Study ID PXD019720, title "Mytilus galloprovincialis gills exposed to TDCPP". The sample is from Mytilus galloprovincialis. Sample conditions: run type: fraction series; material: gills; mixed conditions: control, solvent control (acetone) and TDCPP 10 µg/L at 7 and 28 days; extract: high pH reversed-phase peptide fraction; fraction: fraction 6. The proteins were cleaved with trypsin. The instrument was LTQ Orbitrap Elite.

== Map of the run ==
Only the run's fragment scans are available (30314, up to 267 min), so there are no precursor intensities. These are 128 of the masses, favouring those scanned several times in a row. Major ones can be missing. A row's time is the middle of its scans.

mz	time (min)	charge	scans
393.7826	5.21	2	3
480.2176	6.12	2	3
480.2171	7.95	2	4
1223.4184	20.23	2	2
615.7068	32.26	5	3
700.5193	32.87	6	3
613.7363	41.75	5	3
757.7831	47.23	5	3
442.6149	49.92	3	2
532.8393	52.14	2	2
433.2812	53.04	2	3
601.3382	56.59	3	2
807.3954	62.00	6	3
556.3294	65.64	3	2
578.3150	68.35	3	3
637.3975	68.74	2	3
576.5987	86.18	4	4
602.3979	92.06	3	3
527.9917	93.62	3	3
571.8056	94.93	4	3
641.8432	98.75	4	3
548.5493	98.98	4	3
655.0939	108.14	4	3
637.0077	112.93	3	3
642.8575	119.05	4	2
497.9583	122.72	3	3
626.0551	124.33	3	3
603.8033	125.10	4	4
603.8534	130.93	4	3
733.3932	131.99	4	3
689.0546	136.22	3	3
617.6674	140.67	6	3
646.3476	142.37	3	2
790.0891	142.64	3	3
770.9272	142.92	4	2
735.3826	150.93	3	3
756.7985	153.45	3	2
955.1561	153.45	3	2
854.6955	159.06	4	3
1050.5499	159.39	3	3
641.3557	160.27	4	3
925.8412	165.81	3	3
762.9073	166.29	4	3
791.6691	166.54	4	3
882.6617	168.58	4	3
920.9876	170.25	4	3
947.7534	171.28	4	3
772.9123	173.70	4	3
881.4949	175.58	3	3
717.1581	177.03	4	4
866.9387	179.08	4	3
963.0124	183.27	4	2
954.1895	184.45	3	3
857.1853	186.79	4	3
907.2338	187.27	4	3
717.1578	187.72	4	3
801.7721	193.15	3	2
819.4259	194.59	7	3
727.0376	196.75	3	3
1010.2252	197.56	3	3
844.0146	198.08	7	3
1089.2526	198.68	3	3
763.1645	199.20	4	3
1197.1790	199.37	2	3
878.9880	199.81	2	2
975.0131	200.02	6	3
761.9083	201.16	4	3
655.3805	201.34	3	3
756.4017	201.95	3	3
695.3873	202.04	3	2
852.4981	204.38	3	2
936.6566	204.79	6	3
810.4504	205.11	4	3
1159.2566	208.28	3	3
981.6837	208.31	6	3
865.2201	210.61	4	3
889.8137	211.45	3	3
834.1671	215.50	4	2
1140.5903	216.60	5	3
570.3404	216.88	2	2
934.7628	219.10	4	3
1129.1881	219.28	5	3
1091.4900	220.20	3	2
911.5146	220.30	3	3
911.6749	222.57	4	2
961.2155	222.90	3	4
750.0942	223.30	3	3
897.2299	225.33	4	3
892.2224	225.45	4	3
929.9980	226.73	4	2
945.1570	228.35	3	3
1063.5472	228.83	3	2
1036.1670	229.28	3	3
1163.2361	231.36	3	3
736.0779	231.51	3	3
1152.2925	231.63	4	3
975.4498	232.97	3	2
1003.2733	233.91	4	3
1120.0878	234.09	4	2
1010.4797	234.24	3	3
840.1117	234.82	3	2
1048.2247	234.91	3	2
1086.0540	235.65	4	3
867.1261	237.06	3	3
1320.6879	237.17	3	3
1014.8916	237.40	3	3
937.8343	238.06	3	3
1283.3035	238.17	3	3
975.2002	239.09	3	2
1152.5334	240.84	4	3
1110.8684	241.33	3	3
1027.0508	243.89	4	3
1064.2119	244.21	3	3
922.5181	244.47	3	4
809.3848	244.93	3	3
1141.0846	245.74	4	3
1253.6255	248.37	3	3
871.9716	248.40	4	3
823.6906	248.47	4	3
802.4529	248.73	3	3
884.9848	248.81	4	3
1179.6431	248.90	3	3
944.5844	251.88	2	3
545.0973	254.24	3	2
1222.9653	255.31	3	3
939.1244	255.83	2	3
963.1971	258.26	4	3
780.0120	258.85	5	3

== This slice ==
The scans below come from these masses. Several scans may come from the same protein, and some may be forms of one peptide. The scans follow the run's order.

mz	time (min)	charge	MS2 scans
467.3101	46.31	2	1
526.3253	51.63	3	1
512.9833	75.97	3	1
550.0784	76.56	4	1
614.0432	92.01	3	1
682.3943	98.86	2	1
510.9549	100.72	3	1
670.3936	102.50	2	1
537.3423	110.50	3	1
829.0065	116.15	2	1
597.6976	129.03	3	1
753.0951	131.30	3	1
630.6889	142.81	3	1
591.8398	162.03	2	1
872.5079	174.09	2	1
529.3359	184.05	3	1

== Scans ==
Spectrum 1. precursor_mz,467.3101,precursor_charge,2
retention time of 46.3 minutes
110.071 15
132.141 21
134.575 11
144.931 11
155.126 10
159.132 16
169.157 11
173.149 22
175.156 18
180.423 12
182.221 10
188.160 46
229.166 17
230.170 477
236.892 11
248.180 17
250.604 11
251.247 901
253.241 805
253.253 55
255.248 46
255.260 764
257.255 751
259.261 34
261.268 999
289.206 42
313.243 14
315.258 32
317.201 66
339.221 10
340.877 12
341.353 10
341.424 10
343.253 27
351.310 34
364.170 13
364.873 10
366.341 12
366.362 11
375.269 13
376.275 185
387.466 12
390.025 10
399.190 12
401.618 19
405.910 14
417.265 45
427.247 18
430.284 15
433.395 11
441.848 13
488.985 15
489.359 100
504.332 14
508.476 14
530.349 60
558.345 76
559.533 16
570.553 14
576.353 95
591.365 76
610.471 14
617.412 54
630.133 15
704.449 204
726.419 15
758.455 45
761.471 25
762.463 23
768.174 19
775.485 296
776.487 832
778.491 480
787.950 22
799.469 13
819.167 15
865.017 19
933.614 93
Best hit: unassigned

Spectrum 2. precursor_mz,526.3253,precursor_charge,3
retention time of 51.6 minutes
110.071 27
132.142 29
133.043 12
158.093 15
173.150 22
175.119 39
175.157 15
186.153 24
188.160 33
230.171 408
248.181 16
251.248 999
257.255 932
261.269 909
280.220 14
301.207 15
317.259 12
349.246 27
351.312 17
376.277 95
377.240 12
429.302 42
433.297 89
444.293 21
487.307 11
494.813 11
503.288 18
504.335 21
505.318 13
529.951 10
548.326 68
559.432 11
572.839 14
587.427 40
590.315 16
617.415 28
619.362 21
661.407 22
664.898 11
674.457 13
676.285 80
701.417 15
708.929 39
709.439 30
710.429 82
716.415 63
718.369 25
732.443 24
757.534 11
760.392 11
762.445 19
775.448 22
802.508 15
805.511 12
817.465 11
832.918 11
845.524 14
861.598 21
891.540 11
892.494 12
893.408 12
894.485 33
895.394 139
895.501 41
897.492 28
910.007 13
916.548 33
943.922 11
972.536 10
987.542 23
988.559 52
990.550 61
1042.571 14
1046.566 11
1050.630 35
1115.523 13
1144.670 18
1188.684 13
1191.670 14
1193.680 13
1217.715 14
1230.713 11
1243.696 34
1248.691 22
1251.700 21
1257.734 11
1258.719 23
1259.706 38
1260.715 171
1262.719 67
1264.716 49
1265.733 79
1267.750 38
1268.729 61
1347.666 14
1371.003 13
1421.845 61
Best hit: [+229.1629]-K[+229.1629]SQNLDGK[+229.1629]
Confidence: 90%
Interpreted peaks:
tag ion: 230.171
y1: 376.277
y2: 433.297
y3: 548.326
y7: 990.550
b1: 587.427
b4: 916.548
y5: 775.448
y4: 661.407
b6: 1144.670
b3: 802.508
b6++: 572.839
b2: 674.457
a1: 559.432
y7-H2O: 972.536

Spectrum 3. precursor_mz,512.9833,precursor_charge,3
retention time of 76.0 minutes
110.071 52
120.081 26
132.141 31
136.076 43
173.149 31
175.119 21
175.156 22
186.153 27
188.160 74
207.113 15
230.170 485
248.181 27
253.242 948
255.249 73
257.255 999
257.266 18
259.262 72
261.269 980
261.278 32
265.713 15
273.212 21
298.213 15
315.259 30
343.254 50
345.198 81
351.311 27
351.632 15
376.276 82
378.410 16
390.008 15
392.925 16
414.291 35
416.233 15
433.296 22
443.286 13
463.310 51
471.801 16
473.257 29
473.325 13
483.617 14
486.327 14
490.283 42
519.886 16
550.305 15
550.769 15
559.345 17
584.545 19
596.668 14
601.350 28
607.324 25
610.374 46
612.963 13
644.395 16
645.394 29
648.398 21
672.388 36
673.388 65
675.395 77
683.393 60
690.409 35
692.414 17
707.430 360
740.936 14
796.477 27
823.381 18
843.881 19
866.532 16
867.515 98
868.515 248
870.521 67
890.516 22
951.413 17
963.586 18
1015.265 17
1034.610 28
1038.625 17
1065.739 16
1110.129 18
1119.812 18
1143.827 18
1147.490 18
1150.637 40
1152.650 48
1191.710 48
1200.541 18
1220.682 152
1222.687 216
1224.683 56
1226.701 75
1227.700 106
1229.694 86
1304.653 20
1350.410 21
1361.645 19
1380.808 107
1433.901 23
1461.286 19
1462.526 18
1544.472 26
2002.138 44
Best hit: [+229.1629]-DAGK[+229.1629]PFSK[+229.1629]
Confidence: 90%
Interpreted peaks:
tag ion: 230.170
y4: 707.430
y1: 376.276
b1: 345.198
y2: 463.310
y3: 610.374
y4-NH3: 690.409
b3: 473.257
imm. F: 120.081
b2: 416.233

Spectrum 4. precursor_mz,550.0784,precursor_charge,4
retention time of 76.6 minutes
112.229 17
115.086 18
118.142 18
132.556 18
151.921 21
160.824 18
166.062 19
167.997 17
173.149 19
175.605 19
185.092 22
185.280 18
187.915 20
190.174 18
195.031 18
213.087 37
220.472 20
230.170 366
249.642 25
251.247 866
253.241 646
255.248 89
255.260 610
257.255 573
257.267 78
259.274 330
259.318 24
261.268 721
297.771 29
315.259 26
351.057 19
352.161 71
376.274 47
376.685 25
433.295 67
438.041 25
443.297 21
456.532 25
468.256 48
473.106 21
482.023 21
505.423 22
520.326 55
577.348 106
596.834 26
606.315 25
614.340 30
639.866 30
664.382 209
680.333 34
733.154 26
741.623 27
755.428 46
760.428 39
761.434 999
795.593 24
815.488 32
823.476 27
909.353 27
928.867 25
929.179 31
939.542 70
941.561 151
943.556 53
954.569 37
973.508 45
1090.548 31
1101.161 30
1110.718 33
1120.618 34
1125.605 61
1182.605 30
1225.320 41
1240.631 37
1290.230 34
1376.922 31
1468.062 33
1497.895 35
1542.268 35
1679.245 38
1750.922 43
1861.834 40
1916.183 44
Best hit: [+229.1629]-GIK[+229.1629]PDRVPDPSGSGK[+229.1629]
Confidence: 99%
Interpreted peaks:
y6: 761.434
tag ion: 230.170
y5: 664.382
y4: 577.348
y2: 433.295
y3: 520.326
y1: 376.274
y8: 973.508

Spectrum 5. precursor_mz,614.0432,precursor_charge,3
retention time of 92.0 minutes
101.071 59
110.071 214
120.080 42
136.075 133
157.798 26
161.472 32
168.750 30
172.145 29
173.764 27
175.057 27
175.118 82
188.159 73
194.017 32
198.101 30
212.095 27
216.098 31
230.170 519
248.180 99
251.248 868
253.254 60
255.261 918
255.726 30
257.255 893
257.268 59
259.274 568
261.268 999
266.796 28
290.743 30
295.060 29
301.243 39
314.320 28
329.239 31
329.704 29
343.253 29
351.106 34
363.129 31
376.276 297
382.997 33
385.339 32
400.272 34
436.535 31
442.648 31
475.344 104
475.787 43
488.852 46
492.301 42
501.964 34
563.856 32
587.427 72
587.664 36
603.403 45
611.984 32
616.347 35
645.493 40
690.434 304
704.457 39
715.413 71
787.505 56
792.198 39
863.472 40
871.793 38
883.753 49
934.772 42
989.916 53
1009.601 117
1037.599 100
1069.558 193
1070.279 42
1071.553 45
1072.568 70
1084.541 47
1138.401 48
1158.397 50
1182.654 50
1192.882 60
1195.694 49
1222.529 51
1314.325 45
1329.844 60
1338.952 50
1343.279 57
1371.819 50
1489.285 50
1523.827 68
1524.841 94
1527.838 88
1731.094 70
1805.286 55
Best hit: [+229.1629]-K[+229.1629]AESYISQVK[+229.1629]
Confidence: 90%
Interpreted peaks:
tag ion: 230.170
y4: 690.434
y1: 376.276
imm. Y: 136.075
a5: 1009.601
y2: 475.344
b5: 1037.599
b1: 587.427
imm. Q: 101.071
b3: 787.505
y8: 1182.654
y3: 603.403

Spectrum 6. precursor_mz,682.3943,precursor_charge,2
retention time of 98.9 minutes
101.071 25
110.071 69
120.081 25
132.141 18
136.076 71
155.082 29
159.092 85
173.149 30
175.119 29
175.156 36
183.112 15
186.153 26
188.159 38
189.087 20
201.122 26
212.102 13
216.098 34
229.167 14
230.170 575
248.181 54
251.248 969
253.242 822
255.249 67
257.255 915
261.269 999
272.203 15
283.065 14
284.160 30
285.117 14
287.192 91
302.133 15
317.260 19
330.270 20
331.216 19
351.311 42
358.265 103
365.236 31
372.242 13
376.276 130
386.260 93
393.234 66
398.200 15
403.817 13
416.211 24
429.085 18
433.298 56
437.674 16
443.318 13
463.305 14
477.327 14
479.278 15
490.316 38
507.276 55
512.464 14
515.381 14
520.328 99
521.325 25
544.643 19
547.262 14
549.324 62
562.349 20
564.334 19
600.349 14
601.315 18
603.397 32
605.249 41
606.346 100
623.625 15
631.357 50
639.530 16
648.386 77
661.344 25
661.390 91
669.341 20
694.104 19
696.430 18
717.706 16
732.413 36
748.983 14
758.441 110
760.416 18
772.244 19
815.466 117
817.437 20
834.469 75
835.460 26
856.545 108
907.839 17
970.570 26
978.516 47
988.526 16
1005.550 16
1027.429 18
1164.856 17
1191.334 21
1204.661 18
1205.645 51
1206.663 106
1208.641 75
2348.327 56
Best hit: [+229.1629]-GVYGPPMGK[+229.1629]
Confidence: 90%
Interpreted peaks:
tag ion: 230.170
y1: 376.276
y6: 815.466
y5: 758.441
a2: 358.265
b4: 606.346
b2: 386.260
b1: 287.192
y4: 661.390
imm. Y: 136.076
b3: 549.324
y2: 433.298
a3: 521.325
y3: 564.334

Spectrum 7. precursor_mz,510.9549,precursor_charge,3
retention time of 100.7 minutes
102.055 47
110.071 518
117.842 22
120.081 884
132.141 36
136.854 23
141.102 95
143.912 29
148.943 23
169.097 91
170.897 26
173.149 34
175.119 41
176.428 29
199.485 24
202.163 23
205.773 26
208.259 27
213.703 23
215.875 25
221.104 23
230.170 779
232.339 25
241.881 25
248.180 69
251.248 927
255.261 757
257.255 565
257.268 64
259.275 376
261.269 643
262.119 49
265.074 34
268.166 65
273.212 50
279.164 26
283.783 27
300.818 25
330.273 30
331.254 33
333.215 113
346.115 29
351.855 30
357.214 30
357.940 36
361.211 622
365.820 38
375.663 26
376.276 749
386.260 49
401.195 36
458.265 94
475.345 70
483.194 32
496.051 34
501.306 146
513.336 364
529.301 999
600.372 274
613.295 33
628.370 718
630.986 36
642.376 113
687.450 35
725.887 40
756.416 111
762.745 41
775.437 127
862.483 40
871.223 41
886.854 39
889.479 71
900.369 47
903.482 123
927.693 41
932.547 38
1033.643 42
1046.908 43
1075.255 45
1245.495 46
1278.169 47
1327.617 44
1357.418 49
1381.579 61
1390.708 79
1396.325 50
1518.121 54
Best hit: [+229.1629]-MPAVFNEHK[+229.1629]
Confidence: 99%
Interpreted peaks:
b3: 529.301
imm. F: 120.081
tag ion: 230.170
y1: 376.276
b4: 628.370
b1: 361.211
imm. H: 110.071
y2: 513.336
a4: 600.372
a3: 501.306
b5: 775.437
y5: 903.482
a1: 333.215
y3: 642.376
y4: 756.416
int. PA-CO: 141.102
b2: 458.265
int. PA: 169.097
b6: 889.479
int. PAV: 268.166
int. FN: 262.119
imm. E: 102.055

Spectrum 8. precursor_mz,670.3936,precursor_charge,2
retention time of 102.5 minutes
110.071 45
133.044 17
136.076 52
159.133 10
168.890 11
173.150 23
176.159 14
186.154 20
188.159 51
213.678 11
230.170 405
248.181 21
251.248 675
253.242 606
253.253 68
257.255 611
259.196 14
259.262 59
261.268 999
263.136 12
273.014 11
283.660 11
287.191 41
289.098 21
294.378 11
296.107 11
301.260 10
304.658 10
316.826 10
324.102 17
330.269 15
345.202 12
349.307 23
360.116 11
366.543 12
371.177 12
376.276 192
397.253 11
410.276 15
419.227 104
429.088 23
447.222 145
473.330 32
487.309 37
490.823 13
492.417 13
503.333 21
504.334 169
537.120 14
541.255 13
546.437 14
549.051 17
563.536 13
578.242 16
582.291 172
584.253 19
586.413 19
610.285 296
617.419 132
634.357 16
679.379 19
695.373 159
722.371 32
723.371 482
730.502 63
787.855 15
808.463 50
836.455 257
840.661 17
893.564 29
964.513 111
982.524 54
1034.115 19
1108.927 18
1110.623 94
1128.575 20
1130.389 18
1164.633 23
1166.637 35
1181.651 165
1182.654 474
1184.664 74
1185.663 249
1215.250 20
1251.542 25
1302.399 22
Best hit: [+229.1629]-GC[+57.0215]YLIQK[+229.1629]
Confidence: 99%
Interpreted peaks:
b4: 723.371
tag ion: 230.170
b3: 610.285
b5: 836.455
y1: 376.276
a3: 582.291
y2: 504.334
a4: 695.373
b2: 447.222
y3: 617.419
b6: 964.513
a2: 419.227
y4: 730.502
imm. Y: 136.076
a5: 808.463
b1: 287.191
y2-NH3: 487.309
y5: 893.564
imm. C(cam): 133.044
a1: 259.196

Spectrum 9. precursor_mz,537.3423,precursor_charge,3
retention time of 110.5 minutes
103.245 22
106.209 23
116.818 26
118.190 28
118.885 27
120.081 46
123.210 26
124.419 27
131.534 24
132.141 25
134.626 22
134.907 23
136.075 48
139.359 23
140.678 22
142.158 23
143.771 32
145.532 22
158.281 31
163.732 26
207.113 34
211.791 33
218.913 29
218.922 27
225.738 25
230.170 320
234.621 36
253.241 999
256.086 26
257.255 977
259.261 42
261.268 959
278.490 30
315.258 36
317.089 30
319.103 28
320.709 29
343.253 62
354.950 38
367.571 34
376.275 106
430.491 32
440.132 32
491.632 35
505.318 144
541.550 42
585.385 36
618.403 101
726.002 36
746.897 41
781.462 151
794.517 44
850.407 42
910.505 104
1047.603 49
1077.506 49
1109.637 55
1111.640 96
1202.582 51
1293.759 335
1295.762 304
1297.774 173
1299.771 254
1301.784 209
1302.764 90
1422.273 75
Best hit: [+229.1629]-LK[+229.1629]EYIEK[+229.1629]
Confidence: 60%
Could also be: [+229.1629]-IK[+229.1629]EYLEK[+229.1629] (confidence 30%)
The sequence fits with Ile and with Leu.
Interpreted peaks (first sequence):
tag ion: 230.170
y4: 781.462
y2: 505.318
y1: 376.275
y5: 910.505
y3: 618.403
b1: 343.253
imm. Y: 136.075
a1: 315.258

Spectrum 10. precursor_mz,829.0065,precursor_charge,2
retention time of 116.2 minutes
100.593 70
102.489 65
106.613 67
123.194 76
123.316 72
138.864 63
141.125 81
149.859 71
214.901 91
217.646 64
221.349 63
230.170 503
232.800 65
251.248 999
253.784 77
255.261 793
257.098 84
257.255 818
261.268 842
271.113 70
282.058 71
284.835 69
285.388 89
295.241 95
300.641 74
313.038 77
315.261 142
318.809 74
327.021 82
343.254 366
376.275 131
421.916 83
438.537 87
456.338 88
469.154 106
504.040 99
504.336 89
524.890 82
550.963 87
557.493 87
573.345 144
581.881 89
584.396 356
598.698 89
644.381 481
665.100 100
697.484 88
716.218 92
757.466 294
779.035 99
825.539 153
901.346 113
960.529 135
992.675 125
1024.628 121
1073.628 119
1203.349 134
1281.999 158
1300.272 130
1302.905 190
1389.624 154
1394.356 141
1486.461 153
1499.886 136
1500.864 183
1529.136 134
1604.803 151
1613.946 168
Best hit: [+229.1629]-LIQIQQAEQK[+229.1629]
Confidence: 99%
Interpreted peaks:
tag ion: 230.170
b1: 343.254
b3: 584.396
b5: 825.539
a1: 315.261
y6: 960.529
y1: 376.275
b7: 1024.628
y2: 504.336
b4: 697.484
b2: 456.338

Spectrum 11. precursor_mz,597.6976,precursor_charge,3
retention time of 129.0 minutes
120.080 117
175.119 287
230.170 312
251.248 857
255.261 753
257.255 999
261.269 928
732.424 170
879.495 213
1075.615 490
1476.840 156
Best hit: [+229.1629]-K[+229.1629]EPVFTLITER
Confidence: 90%
Interpreted peaks:
y9: 1075.615
tag ion: 230.170
y1: 175.119
y7: 879.495
y6: 732.424
imm. F: 120.080

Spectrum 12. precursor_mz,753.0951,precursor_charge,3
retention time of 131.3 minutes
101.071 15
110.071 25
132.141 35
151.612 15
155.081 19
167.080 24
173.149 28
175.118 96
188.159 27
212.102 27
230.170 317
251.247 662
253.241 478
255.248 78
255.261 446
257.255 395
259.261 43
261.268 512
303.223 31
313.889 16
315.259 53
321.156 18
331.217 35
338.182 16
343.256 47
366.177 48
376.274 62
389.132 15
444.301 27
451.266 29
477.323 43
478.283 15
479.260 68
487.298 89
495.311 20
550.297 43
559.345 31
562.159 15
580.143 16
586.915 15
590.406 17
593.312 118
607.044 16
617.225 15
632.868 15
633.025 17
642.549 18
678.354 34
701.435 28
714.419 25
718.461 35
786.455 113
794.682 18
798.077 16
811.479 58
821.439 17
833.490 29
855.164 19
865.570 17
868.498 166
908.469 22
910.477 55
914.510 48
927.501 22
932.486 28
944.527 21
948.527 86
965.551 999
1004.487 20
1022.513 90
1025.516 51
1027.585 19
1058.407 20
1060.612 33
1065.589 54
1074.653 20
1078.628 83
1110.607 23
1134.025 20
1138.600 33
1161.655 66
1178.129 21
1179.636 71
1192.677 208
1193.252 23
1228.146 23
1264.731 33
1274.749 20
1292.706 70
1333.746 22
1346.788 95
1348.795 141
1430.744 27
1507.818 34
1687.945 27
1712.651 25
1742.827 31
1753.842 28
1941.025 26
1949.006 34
Best hit: [+229.1629]-TFDK[+229.1629]DNIPGPNIAQIR
Confidence: 99%
Interpreted peaks:
y9: 965.551
tag ion: 230.170
y11: 1192.677
y8: 868.498
b3: 593.312
y1: 175.118
y4: 487.298
y9-NH3: 948.527
y10: 1078.628
b6: 1179.636
b7: 1292.706
int. PGPNI: 479.260
y7: 811.479
b5: 1065.589
int. PGPN: 366.177
int. PGPNIA: 550.297
b1: 331.217
a7: 1264.731
a1: 303.223
y6: 714.419
b2: 478.283
imm. Q: 101.071
Probable co-eluting peptide: [+229.1629]-ITNLDQLTK[+229.1629] (2+, m/z 752.46): y1 376.274, b2 444.301, y2 477.323, y3 590.406, y4 718.461, b5 786.455, y5 833.490, b6 914.510, y7 1060.612, y8 1161.655

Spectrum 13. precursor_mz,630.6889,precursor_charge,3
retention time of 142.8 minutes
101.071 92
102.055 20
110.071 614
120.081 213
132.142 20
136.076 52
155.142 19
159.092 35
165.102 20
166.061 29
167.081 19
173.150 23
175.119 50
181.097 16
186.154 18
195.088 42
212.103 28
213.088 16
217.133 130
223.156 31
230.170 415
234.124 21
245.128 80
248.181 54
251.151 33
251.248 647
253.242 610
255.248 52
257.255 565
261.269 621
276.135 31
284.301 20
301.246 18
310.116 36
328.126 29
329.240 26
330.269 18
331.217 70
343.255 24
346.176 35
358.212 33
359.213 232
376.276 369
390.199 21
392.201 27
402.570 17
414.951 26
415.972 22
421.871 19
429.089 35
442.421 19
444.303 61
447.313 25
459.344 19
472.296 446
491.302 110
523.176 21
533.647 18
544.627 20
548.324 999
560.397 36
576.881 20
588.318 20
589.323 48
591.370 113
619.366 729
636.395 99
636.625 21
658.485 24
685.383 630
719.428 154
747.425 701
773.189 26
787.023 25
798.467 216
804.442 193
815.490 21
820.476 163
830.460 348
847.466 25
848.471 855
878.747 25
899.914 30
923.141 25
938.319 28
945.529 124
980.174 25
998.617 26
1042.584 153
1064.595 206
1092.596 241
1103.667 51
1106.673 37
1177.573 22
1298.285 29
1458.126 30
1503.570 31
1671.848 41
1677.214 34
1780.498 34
Best hit: [+229.1629]-ELFQTPFLHGDK[+229.1629]
Confidence: 99%
Interpreted peaks:
y3: 548.324
b5: 848.471
b3: 619.366
b4: 747.425
y4: 685.383
imm. H: 110.071
b2: 472.296
tag ion: 230.170
y1: 376.276
b5-H2O: 830.460
b7: 1092.596
b1: 359.213
y5: 798.467
imm. F: 120.081
a7: 1064.595
a5: 820.476
a4: 719.428
y7: 1042.584
int. PF-CO: 217.133
b6: 945.529
a3: 591.370
y2: 491.302
imm. Q: 101.071
int. PF: 245.128
a1: 331.217
a2: 444.303
int. HG: 195.088
int. HGD: 310.116
int. TPF: 346.176
int. PFL: 358.212
int. LH: 251.151
int. LH-CO: 223.156
int. FQ: 276.135
imm. E: 102.055

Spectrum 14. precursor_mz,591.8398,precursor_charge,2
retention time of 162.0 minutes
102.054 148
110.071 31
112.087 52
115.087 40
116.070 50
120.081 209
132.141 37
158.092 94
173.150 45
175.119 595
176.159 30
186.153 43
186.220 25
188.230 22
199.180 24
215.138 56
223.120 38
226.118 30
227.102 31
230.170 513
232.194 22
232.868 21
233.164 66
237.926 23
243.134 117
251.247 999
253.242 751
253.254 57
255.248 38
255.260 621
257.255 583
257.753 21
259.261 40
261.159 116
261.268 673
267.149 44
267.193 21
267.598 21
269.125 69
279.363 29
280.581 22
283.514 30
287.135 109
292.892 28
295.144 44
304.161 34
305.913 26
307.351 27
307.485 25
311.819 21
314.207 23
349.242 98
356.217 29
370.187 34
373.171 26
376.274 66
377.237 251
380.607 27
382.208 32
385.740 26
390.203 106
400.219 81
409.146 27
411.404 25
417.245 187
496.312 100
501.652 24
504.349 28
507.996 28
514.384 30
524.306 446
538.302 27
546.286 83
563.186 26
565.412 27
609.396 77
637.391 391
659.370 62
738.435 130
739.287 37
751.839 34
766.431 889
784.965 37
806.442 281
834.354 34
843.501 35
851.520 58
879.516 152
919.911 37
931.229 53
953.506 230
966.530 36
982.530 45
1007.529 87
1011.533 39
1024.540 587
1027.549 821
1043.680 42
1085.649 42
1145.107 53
Best hit: [+229.1629]-FFLELER
Confidence: 99%
Interpreted peaks:
b4: 766.431
y1: 175.119
tag ion: 230.170
b2: 524.306
b3: 637.391
y6: 806.442
b1: 377.237
imm. F: 120.081
y3: 417.245
b5: 879.516
imm. E: 102.054
a4: 738.435
y2-NH3: 287.135
int. FLE: 390.203
a2: 496.312
a1: 349.242
y1-NH3: 158.092
y4: 546.286
y3-NH3: 400.219
a3: 609.396
y5: 659.370
a5: 851.520
imm. R-NH3: 112.087
y2: 304.161
int. LEL: 356.217

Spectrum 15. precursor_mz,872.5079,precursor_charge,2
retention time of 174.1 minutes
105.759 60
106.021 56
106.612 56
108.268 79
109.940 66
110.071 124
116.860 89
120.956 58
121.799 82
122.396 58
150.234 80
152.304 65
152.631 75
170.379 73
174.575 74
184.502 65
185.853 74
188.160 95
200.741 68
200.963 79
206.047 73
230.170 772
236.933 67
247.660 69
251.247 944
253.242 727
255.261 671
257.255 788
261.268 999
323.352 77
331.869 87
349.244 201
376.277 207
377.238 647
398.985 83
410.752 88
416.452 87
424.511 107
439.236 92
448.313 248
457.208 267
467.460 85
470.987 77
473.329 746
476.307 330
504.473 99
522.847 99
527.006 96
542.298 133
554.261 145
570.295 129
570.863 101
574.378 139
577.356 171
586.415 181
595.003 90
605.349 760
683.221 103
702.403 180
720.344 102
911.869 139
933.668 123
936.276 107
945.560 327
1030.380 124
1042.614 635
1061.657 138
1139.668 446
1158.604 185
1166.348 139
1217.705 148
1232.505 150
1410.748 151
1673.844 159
Best hit: [+229.1629]-FVEPPPFDLPK[+229.1629]
Confidence: 99%
Interpreted peaks:
tag ion: 230.170
b3: 605.349
y2: 473.329
b1: 377.238
y7: 1042.614
y8: 1139.668
b2: 476.307
y6: 945.560
int. PPFD: 457.208
a2: 448.313
y1: 376.277
a1: 349.244
b8: 1158.604
y3: 586.415
b4: 702.403
a3: 577.356
int. PPPFD: 554.261
int. PPFDL: 570.295
int. PPPF: 439.236

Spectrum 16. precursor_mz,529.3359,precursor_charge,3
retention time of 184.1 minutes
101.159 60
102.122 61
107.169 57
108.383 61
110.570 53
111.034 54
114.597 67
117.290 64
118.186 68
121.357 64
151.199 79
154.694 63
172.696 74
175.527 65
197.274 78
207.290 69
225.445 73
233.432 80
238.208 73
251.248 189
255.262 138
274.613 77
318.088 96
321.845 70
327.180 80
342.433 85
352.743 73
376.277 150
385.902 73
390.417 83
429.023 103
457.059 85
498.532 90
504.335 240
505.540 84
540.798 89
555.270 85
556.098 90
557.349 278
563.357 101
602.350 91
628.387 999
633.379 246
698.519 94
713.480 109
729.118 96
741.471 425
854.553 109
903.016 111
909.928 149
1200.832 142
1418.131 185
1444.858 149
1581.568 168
Best hit: [+229.1629]-DVLAILVEQK[+229.1629]
Confidence: 99%
Interpreted peaks:
b4: 628.387
b5: 741.471
b3: 557.349
y3: 633.379
y2: 504.335
y1: 376.277
b6: 854.553
a5: 713.480
y8-NH3++: 563.357

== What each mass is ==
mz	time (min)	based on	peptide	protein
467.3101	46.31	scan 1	unknown	-
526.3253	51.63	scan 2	[+229.1629]-K[+229.1629]SQNLDGK[+229.1629]	Dynein heavy chain, axonemal (A0A8B6BVQ6)
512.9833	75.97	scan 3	[+229.1629]-DAGK[+229.1629]PFSK[+229.1629]	Short-chain specific acyl-CoA dehydrogenase, mitochondrial (A0A8B6E2Q4)
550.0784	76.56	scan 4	[+229.1629]-GIK[+229.1629]PDRVPDPSGSGK[+229.1629]	Dynein heavy chain, axonemal (A0A8B6BVQ6)
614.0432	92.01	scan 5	[+229.1629]-K[+229.1629]AESYISQVK[+229.1629]	Golgin subfamily A member 4 (A0A8B6FPG0)
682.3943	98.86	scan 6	[+229.1629]-GVYGPPMGK[+229.1629]	Dynein heavy chain, axonemal (A0A8B6BVQ6)
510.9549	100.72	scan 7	[+229.1629]-MPAVFNEHK[+229.1629]	Dynein heavy chain, axonemal (A0A8B6BVQ6)
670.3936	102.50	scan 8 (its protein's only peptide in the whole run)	[+229.1629]-GC[+57.0215]YLIQK[+229.1629]	C-type lectin domain-containing protein (A0A8B6F1Y5) (rests on one peptide)
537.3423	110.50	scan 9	[+229.1629]-LK[+229.1629]EYIEK[+229.1629] (I or L uncertain)	Dynein heavy chain, axonemal (A0A8B6BVQ6)
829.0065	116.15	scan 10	[+229.1629]-LIQIQQAEQK[+229.1629]	Double-stranded RNA-binding protein Staufen (A0A8B6F9X6)
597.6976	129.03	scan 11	[+229.1629]-K[+229.1629]EPVFTLITER	Double-stranded RNA-binding protein Staufen (A0A8B6F9X6)
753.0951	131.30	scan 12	[+229.1629]-TFDK[+229.1629]DNIPGPNIAQIR	Dynein heavy chain, axonemal (A0A8B6BVQ6)
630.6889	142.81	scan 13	[+229.1629]-ELFQTPFLHGDK[+229.1629]	Short-chain specific acyl-CoA dehydrogenase, mitochondrial (A0A8B6E2Q4)
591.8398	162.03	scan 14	[+229.1629]-FFLELER	Dynein heavy chain, axonemal (A0A8B6BVQ6)
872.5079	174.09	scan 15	[+229.1629]-FVEPPPFDLPK[+229.1629]	Dynein heavy chain, axonemal (A0A8B6BVQ6)
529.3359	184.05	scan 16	[+229.1629]-DVLAILVEQK[+229.1629]	Dynein heavy chain, axonemal (A0A8B6BVQ6)

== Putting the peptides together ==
- Scans 2, 4, 6, 7, 9, 12, 14, 15 and 16: 9 peptides of Dynein heavy chain, axonemal (MGAL_10B002920, A0A8B6BVQ6). These scans cover residues 599-605, 652-660, 710-717, 1239-1248, 2020-2028, 2538-2544, 2707-2721, 2745-2760 and 3320-3330 of its 3340 residues.
- Scans 3 and 13: 2 peptides of Short-chain specific acyl-CoA dehydrogenase, mitochondrial (MGAL_10B091276, A0A8B6E2Q4). These scans cover residues 135-146 and 334-341 of its 411 residues.
- Scans 10 and 11: 2 peptides of Double-stranded RNA-binding protein Staufen (MGAL_10B023572, A0A8B6F9X6). These scans cover residues 491-511 of its 752 residues.